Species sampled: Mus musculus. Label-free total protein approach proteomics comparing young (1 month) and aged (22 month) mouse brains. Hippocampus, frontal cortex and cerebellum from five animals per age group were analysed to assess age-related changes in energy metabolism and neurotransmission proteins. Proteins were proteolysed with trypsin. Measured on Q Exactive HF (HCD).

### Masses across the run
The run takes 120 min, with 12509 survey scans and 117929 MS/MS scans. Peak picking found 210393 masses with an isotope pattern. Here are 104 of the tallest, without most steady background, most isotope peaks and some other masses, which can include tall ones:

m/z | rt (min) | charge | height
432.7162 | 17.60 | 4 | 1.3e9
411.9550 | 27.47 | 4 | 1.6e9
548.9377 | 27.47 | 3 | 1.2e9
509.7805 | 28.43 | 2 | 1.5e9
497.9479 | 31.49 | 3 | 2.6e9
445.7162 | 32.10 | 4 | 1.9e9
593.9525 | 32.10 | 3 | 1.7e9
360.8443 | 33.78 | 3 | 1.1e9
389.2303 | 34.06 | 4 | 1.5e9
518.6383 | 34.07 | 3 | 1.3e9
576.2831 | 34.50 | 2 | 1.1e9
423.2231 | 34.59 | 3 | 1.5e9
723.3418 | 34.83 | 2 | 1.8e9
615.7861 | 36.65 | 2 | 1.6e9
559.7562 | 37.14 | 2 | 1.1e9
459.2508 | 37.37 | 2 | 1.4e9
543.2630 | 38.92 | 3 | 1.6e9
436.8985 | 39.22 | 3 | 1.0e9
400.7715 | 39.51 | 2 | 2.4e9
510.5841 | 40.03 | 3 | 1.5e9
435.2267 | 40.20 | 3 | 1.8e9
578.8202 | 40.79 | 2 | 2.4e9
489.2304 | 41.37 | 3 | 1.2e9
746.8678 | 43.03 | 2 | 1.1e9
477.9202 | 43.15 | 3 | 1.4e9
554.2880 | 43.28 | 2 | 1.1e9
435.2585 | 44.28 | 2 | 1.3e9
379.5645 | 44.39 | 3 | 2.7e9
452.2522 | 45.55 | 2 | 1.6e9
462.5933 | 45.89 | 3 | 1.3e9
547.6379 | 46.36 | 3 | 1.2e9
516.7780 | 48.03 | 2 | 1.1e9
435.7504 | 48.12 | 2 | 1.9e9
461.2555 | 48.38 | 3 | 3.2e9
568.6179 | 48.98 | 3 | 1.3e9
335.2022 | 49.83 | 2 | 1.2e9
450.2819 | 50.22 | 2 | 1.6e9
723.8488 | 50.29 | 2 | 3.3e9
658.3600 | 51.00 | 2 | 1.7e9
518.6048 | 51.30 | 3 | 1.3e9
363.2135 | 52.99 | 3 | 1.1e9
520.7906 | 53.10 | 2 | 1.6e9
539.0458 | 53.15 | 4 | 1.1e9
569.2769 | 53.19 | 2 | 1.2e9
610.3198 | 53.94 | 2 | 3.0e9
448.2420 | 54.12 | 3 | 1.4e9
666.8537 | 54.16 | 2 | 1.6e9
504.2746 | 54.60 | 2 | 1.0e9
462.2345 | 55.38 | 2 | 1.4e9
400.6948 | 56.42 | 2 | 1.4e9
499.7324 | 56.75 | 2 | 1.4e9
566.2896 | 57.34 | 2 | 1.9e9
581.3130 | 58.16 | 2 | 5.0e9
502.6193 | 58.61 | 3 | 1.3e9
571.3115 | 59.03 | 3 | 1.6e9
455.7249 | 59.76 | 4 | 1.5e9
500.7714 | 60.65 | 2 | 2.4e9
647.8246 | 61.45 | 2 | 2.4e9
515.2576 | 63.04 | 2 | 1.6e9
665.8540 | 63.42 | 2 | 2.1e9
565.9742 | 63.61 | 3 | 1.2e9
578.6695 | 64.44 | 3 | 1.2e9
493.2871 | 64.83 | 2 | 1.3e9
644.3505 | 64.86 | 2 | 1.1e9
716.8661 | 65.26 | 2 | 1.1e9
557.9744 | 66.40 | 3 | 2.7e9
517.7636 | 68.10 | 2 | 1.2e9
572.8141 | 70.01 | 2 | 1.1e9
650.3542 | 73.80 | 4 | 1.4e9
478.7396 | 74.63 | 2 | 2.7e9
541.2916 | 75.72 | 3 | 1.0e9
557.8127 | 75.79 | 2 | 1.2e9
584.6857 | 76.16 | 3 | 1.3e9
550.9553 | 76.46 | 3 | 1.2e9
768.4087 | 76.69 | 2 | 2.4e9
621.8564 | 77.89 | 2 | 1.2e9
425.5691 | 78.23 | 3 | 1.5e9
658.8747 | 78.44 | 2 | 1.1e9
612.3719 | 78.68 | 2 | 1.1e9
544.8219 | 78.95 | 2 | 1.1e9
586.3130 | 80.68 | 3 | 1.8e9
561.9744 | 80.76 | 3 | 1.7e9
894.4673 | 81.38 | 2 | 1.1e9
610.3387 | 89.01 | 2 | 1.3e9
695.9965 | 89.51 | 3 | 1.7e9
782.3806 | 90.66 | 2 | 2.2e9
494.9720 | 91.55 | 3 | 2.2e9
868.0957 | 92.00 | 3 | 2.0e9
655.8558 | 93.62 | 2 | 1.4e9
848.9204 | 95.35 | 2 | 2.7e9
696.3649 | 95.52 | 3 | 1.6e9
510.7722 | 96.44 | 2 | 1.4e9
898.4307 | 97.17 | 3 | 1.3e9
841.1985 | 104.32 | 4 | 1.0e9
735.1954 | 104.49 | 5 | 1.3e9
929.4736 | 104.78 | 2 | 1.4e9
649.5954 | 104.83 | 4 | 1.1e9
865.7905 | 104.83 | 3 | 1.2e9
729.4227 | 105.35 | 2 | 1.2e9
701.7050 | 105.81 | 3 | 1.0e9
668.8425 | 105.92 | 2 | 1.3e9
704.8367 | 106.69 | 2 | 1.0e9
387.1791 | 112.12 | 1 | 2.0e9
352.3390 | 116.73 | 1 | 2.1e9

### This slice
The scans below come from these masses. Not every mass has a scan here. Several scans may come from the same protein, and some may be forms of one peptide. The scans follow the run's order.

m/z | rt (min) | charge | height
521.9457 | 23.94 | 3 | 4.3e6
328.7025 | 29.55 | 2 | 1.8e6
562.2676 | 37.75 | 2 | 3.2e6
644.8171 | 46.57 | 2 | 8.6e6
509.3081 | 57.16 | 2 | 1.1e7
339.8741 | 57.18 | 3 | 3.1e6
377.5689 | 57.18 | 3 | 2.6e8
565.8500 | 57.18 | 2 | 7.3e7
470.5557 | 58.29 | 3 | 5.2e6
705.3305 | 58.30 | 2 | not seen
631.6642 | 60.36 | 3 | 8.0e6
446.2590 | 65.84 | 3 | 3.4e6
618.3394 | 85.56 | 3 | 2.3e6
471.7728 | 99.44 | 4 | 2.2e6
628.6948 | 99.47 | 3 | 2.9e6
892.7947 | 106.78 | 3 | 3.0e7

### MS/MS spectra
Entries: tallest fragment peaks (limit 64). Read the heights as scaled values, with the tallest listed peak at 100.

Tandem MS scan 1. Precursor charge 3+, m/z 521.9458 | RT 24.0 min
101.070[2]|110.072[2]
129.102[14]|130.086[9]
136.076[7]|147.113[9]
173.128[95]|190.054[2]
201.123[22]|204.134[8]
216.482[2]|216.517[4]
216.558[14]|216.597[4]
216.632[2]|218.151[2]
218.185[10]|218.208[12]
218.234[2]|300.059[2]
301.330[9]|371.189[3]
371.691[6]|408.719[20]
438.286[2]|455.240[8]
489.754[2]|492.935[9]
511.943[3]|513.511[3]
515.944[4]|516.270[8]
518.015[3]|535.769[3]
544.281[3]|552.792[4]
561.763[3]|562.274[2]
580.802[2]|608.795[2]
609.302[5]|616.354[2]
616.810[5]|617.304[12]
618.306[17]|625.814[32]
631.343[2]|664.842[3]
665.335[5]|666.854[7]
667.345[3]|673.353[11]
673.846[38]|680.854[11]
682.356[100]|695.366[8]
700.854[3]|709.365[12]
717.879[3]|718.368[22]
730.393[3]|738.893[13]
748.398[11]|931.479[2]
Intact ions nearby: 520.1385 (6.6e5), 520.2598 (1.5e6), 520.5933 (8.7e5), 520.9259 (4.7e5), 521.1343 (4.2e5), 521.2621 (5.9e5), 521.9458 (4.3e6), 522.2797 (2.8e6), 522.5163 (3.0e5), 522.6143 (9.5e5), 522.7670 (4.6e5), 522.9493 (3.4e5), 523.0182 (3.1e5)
What it could be: {"SLLYRDAERQQGK": "99%"}
Source protein: Ras-related protein Rab-33A (Rab33a, P97950)
Ion assignments:
682.356  y11++
173.128  a2
673.846  y11-NH3++
625.814  y10++
201.123  b2
408.719  y7++
129.102  y1-H2O
738.893  y12++
709.365  b12++
617.304  y10-NH3++
673.353  y11-H2O++
680.854  b11++
748.398  b6
147.113  y1
492.935  y12+++
130.086  y1-NH3
204.134  y2
455.240  y11+++
516.270  precursor-NH3+++
136.076  imm. Y
616.810  y10-H2O++
515.944  precursor-H2O+++
552.792  b9++
535.769  y9-NH3++
700.854  b12-NH3++
544.281  y9++
730.393  b6-H2O
616.354  y5
101.070  imm. Q

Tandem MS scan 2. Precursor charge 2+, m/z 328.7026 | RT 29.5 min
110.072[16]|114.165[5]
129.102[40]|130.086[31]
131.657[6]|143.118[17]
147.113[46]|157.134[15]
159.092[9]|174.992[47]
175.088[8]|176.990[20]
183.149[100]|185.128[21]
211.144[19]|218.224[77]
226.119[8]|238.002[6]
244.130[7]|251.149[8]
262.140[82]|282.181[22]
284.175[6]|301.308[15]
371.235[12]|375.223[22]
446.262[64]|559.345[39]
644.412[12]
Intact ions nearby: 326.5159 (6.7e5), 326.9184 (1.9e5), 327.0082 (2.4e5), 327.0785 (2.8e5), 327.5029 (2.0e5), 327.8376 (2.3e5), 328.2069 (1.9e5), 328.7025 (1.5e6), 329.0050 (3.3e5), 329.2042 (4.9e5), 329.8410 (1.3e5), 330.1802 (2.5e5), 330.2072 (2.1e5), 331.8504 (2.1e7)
What it could be: {"LPGLSAV": "60%"}
Source protein: Aryl-hydrocarbon receptor (Ahr, A0A0B4J1L1), if the peptide is right
Ion assignments:
183.149  a2
446.262  y5
211.144  b2
371.235  y4-H2O

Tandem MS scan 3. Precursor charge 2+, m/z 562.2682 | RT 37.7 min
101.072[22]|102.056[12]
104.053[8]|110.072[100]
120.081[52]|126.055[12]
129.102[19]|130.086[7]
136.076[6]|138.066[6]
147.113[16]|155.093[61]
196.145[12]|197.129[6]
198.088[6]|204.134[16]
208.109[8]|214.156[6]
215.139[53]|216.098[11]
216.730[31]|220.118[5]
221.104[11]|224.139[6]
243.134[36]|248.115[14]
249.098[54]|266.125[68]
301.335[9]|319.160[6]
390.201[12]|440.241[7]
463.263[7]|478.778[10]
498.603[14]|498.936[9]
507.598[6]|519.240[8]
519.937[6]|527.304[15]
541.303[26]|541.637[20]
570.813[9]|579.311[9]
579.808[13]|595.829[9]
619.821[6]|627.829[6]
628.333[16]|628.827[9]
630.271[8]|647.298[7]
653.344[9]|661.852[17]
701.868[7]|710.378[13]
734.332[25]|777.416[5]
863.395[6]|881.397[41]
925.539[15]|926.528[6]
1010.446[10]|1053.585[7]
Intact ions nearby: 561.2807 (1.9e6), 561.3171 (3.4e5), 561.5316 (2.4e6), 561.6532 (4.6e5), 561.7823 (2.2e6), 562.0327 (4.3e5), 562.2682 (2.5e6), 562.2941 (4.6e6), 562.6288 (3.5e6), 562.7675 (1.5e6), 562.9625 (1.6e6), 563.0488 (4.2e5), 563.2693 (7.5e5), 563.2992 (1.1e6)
What it could be: {"LEFSQEAN[Deamidated]GK": "99%"}
Source protein: Ras-related protein Rab-33A (Rab33a, P97950)
Ion assignments:
215.139  a2
120.081  imm. F
881.397  y8
243.134  b2
734.332  b6
101.072  imm. Q
129.102  y1-H2O
204.134  y2
147.113  y1
390.201  b3
102.056  imm. E
1010.446  y9
630.271  y6-NH3
519.240  y5
647.298  y6
130.086  y1-NH3
319.160  y3
863.395  y8-H2O

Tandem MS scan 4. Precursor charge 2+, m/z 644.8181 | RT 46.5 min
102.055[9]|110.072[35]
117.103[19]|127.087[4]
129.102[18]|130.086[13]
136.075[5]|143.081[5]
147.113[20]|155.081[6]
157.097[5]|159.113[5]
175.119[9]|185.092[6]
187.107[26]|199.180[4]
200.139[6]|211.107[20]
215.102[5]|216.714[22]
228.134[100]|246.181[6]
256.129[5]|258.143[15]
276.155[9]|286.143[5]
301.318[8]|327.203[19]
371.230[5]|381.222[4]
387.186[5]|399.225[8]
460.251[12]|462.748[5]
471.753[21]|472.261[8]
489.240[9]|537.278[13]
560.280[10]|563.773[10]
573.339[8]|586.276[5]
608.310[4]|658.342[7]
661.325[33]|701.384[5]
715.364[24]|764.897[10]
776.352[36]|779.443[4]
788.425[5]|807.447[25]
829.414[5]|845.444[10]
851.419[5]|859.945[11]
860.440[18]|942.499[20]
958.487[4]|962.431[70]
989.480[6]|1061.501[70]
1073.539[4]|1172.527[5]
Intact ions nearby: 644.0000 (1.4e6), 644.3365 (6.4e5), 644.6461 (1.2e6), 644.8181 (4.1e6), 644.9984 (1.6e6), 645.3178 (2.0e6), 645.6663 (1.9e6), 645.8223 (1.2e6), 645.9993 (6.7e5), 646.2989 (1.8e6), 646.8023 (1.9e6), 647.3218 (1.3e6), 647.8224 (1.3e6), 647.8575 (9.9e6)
What it could be: {"VQVWDTAGQER": "99%"}
Source protein: Ras-related protein Rab-33A (Rab33a, P97950)
Ion assignments:
228.134  b2
1061.501  y9
962.431  y8
776.352  y7
661.325  y6
211.107  b2-NH3
327.203  b3
560.280  y5
489.240  y4
102.055  imm. E
175.119  y1
200.139  a2
1172.527  y10-NH3
586.276  y10-H2O++

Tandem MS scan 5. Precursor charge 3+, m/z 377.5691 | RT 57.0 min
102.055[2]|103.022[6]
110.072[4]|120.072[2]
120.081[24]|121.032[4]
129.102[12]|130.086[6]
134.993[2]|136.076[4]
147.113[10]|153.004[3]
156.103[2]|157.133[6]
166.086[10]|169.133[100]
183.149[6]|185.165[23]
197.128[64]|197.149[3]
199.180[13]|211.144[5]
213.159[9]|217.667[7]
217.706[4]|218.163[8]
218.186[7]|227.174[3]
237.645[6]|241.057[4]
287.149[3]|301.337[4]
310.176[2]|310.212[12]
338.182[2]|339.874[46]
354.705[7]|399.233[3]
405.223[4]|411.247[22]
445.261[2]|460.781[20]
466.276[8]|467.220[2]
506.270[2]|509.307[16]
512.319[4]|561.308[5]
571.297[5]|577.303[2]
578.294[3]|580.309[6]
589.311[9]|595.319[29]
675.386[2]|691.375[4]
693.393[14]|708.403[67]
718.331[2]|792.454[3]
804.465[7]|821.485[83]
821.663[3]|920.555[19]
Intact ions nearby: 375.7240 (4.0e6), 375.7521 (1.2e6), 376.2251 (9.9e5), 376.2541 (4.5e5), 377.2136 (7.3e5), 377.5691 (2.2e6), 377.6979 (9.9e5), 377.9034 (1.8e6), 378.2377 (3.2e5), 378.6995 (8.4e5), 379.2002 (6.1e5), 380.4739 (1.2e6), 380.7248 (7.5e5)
What it could be: {"IPVIIERYK": "99%"}
Source protein: Microtubule-associated protein 1 light chain 3 alpha (Map1lc3a, Q91VR7) (or a close relative)
Ion assignments:
169.133  int PV-CO
821.485  y6
708.403  y5
197.128  int PV
339.874  y8+++
595.319  y4
185.165  int VI-CO
411.247  y6++
460.781  y7++
920.555  y7
509.307  y8++
199.180  int II-CO
310.212  b3
129.102  y1-H2O
147.113  y1
213.159  int VI
466.276  y3
354.705  y5++
804.465  y6-NH3
130.086  y1-NH3
183.149  a2
211.144  b2
136.076  imm. Y
691.375  y5-NH3
512.319  int IIER
227.174  int II
578.294  y4-NH3
399.233  int IER
577.303  y4-H2O
310.176  y2
102.055  imm. E

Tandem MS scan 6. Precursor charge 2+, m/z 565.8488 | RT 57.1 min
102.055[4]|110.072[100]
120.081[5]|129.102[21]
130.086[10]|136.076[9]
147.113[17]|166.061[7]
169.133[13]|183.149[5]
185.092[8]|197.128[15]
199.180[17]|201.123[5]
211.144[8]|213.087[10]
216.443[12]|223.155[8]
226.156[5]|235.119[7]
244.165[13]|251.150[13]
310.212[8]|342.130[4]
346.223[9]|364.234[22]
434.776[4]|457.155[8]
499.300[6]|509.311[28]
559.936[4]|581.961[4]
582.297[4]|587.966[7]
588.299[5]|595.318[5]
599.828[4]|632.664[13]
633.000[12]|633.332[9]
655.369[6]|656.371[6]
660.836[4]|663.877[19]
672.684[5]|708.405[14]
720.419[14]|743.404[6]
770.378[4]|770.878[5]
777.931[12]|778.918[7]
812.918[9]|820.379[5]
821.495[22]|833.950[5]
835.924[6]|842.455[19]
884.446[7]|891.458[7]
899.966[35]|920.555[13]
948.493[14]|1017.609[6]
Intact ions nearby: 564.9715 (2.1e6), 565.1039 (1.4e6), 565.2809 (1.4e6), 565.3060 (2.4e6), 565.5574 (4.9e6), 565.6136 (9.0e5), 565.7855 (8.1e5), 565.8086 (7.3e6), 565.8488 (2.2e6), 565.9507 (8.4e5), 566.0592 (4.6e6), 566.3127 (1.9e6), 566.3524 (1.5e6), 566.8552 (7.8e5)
Same neutral mass as scan 5, at another charge and at about the same time. The peaks in common include that scan's b2, b3, y1, y4, y5, y6, y7 and y8++.
What it could be: {"IPVIIERYK": "99%"}
Source protein: Microtubule-associated protein 1 light chain 3 alpha (Map1lc3a, Q91VR7) (or a close relative)
Ion assignments:
509.311  y8++
821.495  y6
129.102  y1-H2O
147.113  y1
708.405  y5
920.555  y7
130.086  y1-NH3
136.076  imm. Y
310.212  b3
211.144  b2
1017.609  y8
183.149  a2
595.318  y4
102.055  imm. E

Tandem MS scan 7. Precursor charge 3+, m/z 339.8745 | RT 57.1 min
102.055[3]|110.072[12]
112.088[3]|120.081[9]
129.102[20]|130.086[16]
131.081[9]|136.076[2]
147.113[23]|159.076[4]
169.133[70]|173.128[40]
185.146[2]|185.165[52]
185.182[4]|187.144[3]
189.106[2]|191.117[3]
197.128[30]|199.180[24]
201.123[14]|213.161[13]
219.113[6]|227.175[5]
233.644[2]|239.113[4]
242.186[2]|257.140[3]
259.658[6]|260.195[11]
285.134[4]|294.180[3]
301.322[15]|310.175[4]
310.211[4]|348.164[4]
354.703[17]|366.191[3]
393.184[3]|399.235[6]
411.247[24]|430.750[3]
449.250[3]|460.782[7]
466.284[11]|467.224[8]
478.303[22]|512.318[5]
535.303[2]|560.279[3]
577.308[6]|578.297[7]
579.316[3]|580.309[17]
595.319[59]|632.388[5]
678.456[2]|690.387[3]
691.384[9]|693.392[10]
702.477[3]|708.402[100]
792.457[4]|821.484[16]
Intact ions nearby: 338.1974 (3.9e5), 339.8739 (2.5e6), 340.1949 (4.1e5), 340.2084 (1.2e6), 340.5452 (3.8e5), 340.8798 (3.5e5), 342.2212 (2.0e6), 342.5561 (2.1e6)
Relative to scan 6, the neutral mass is about 113.08 Da lighter. The two peak together, so the shorter may have broken off the longer in the ion source. The peaks in common include scan 6's y1, y4, y5 and y6. Moved by the same mass: that scan's b3 to 197.128 (b2 here).
What it could be: {"PVIIERYK": "99%"}
Source protein: Microtubule-associated protein 1 light chain 3 alpha (Map1lc3a, Q91VR7) (or a close relative)
Ion assignments:
708.402  y5
169.133  a2
595.319  y4
185.165  int VI-CO
197.128  b2
199.180  int II-CO
411.247  y6++
147.113  y1
129.102  y1-H2O
354.703  y5++
821.484  y6
130.086  y1-NH3
213.161  int VI
466.284  y3
691.384  y5-NH3
578.297  y4-NH3
460.782  y7++
399.235  int IER
577.308  y4-H2O
227.175  int II
512.318  int IIER
310.175  y2
310.211  b3
449.250  y3-NH3
102.055  imm. E
690.387  y5-H2O
112.088  imm. R-NH3
136.076  imm. Y
233.644  y3++

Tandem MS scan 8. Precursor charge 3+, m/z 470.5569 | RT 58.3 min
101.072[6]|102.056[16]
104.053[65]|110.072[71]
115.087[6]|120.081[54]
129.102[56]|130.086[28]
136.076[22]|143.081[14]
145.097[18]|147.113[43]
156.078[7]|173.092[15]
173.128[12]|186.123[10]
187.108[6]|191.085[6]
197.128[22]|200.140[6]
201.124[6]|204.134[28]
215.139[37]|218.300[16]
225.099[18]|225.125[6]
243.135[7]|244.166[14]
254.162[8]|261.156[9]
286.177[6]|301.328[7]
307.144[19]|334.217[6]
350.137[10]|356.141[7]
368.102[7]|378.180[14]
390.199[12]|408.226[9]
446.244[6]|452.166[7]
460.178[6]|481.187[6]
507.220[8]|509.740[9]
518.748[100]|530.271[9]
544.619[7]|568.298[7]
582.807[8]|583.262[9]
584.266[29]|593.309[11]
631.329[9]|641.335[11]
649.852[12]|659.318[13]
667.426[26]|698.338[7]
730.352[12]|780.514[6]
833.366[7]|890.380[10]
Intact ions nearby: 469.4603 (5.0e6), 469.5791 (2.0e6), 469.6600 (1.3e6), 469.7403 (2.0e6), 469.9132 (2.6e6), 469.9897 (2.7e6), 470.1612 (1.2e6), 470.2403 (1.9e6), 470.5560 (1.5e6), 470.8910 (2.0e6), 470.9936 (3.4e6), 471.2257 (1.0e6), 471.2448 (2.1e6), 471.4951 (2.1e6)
What it could be: {"ELMPRFEEACGK": "99%"}
Source protein: RalA-binding protein 1 (Ralbp1, Q62172)
Ion assignments:
518.748  y9++
104.053  imm. M
129.102  y1-H2O
120.081  imm. F
147.113  y1
215.139  a2
584.266  y10++
130.086  y1-NH3
204.134  y2
307.144  y3
102.056  a1
378.180  y4
659.318  int PRFEE
730.352  int PRFEEA
186.123  y2-H2O
509.740  y9-H2O++
530.271  int PRFE
254.162  int PR
507.220  y5
243.135  b2
187.108  y2-NH3
225.125  b2-H2O

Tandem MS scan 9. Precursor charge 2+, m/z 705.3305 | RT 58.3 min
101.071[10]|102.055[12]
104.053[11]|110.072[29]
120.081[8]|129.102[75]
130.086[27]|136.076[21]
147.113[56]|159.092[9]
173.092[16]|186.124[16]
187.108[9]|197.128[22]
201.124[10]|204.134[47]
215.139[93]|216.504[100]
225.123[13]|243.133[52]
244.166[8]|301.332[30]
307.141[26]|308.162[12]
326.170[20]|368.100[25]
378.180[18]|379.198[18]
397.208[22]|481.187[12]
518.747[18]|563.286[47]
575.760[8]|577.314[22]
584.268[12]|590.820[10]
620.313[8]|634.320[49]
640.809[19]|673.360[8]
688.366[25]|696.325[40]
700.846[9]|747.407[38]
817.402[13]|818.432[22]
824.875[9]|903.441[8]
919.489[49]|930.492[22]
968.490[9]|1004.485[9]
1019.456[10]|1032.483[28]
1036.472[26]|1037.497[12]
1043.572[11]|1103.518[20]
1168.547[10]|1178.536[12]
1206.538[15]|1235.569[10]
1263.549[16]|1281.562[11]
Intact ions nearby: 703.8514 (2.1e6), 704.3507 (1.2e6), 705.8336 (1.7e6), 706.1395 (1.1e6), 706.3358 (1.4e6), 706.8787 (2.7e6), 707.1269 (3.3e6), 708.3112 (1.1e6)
Same neutral mass as scan 8, in a different charge state and at about the same time. Recurring here: that scan's b2, y1, y2, y3, y4, y9++ and y10++.
What it could be: {"ELMPRFEEACGK": "99%"}
Source protein: RalA-binding protein 1 (Ralbp1, Q62172)
Ion assignments:
215.139  a2
129.102  y1-H2O
147.113  y1
243.133  b2
204.134  y2
696.325  precursor-H2O++
1032.483  b8
130.086  y1-NH3
307.141  y3
1103.518  b9
640.809  y11++
518.747  y9++
378.180  y4
186.124  y2-H2O
1263.549  b11
1206.538  b10
225.123  b2-H2O
584.268  y10++
102.055  a1
1178.536  a10
104.053  imm. M
1019.456  y9-NH3
1004.485  a8
187.108  y2-NH3
903.441  b7
120.081  imm. F

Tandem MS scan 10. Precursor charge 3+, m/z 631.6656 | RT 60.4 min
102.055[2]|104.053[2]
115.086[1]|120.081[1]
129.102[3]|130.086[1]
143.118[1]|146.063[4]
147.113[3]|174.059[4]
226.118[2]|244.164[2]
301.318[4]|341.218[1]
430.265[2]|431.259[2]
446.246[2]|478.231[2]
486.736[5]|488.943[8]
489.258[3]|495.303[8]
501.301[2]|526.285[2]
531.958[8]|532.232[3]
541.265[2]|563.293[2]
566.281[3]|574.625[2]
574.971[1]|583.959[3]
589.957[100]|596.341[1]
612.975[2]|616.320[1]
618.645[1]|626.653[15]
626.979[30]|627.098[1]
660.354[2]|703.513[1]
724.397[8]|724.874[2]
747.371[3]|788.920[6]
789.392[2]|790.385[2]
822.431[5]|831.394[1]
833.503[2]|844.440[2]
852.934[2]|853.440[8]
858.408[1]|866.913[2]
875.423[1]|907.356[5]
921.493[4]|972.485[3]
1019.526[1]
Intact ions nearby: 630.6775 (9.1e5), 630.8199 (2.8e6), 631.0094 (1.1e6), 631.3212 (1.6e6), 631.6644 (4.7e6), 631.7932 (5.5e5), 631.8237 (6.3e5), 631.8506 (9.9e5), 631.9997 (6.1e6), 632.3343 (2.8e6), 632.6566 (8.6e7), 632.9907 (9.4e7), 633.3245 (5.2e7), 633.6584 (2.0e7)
What it could be: {"KPIQEPEVPQMDAPSVK": "90%"}
Source protein: RalA-binding protein 1 (Ralbp1, Q62172)
Ion assignments:
486.736  y9++
822.431  b7
921.493  b8
147.113  y1
972.485  y9
129.102  y1-H2O
747.371  y7
102.055  imm. E
430.265  y4
478.231  y9-NH3++
104.053  imm. M
501.301  y5
596.341  b5
616.320  y6
130.086  y1-NH3
858.408  y8-NH3
875.423  y8

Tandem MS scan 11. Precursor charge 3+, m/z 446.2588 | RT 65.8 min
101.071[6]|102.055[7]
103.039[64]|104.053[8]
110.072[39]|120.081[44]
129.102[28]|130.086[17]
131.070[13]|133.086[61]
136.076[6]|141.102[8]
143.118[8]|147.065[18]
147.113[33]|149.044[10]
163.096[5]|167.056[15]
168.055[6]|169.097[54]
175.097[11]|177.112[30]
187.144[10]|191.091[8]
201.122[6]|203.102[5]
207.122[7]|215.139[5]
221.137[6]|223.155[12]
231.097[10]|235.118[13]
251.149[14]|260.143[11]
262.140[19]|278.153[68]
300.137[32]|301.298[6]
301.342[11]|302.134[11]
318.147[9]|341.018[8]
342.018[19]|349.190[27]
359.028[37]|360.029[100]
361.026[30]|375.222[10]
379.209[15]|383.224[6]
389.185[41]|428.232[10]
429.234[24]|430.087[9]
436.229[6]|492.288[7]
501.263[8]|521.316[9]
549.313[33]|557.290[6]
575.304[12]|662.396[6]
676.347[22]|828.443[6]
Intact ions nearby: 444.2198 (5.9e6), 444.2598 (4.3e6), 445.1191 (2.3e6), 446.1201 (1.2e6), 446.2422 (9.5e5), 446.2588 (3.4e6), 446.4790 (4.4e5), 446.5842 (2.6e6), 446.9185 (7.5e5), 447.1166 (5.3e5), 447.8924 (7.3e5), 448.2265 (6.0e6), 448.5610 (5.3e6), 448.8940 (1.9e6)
What it could be: no peptide assigned

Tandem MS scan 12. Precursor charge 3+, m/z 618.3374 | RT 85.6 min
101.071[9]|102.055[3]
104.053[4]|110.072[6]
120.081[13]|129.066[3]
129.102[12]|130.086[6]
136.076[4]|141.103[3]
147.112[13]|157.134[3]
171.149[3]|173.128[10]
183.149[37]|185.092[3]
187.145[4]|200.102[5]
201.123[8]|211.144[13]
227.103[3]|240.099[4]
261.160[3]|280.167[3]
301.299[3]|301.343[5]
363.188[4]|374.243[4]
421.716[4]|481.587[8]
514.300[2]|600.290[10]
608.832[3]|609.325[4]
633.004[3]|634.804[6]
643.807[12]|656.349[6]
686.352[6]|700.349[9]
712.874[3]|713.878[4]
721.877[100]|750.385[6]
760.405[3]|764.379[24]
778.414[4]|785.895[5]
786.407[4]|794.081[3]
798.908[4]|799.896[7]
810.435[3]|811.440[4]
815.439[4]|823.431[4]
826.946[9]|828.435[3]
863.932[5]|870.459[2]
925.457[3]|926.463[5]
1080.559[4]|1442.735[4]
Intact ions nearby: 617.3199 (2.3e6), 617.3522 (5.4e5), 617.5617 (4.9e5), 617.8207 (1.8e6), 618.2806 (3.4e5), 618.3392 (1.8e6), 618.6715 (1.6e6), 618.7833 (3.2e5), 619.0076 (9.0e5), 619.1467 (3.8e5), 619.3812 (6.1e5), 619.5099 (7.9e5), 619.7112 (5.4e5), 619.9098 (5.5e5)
What it could be: {"LSPIPEEVVRGALESEK": "90%"}
Source protein: Remodeling and spacing factor 1 (Rsf1, E9PWW9)
Ion assignments:
721.877  y13++
147.112  y1
129.102  y1-H2O
173.128  a2
826.946  y15++
201.123  b2
130.086  y1-NH3
363.188  y3
778.414  y14++
1442.735  y13
608.832  y11++
102.055  imm. E
712.874  y13-H2O++
280.167  b3-H2O
870.459  y16++

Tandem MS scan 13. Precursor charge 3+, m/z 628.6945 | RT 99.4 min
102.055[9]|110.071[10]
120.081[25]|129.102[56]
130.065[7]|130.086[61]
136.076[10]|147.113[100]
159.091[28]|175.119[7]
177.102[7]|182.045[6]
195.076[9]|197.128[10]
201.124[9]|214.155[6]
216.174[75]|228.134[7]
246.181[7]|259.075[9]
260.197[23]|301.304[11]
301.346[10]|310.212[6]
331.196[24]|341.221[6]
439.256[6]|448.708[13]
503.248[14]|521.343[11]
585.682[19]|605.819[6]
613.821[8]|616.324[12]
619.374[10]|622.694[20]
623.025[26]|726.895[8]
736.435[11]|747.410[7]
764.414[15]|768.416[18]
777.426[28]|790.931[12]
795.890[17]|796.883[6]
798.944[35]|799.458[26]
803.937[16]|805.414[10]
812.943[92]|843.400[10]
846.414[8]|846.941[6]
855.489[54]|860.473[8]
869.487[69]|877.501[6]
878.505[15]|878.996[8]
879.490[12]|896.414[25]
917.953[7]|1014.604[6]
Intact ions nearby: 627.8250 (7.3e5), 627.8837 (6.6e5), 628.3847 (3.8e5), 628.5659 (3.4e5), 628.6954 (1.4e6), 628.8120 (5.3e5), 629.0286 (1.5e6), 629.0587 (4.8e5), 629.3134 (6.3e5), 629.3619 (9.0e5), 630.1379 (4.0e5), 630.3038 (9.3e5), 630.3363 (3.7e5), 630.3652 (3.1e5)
What it could be: {"EERLWEVQRILTALK": "90%"}
Source protein: RalA-binding protein 1 (Ralbp1, Q62172)
Ion assignments:
147.113  y1
812.943  b13++
869.487  b14++
130.086  y1-NH3
129.102  y1-H2O
777.426  b12++
159.091  imm. W
623.025  precursor-NH3+++
260.197  y2
622.694  precursor-H2O+++
585.682  y14+++
768.416  b12-H2O++
803.937  b13-H2O++
521.343  y9++
843.400  b6
102.055  a1
726.895  b11++
613.821  b9++
228.134  int VQ

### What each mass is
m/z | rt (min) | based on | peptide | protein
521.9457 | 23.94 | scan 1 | SLLYRDAERQQGK | Rab33a
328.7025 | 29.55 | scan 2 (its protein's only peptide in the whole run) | LPGLSAV (uncertain) | Ahr, if the peptide is right (rests on one peptide)
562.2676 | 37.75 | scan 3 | LEFSQEAN[Deamidated]GK | Rab33a
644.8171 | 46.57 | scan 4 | VQVWDTAGQER | Rab33a
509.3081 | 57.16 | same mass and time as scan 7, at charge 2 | PVIIERYK | Map1lc3a (or a close relative)
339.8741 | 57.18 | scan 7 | PVIIERYK | Map1lc3a (or a close relative)
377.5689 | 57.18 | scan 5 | IPVIIERYK | Map1lc3a (or a close relative)
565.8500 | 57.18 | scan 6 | IPVIIERYK | Map1lc3a (or a close relative)
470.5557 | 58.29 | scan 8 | ELMPRFEEACGK | Ralbp1
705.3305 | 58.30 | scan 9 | ELMPRFEEACGK | Ralbp1
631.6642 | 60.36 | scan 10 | KPIQEPEVPQMDAPSVK | Ralbp1
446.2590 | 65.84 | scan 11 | unknown | -
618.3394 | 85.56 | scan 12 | LSPIPEEVVRGALESEK | Rsf1
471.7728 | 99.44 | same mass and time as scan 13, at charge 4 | EERLWEVQRILTALK | Ralbp1
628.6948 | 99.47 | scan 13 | EERLWEVQRILTALK | Ralbp1
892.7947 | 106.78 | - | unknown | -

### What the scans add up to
- Scans 1, 3 and 4: 3 peptides of Ras-related protein Rab-33A (Rab33a, P97950). These scans cover residues 87-97, 207-219 and 223-232 of its 237 residues.
- Scans 5, 6 and 7: 2 peptides of Microtubule-associated protein 1 light chain 3 alpha (Map1lc3a, Q91VR7). These scans cover residues 31-39 of its 121 residues. Each could also come from a close relative.
- Scans 8, 9, 10 and 13: 3 peptides of RalA-binding protein 1 (Ralbp1, Q62172). These scans cover residues 171-187, 282-293 and 426-440 of its 648 residues.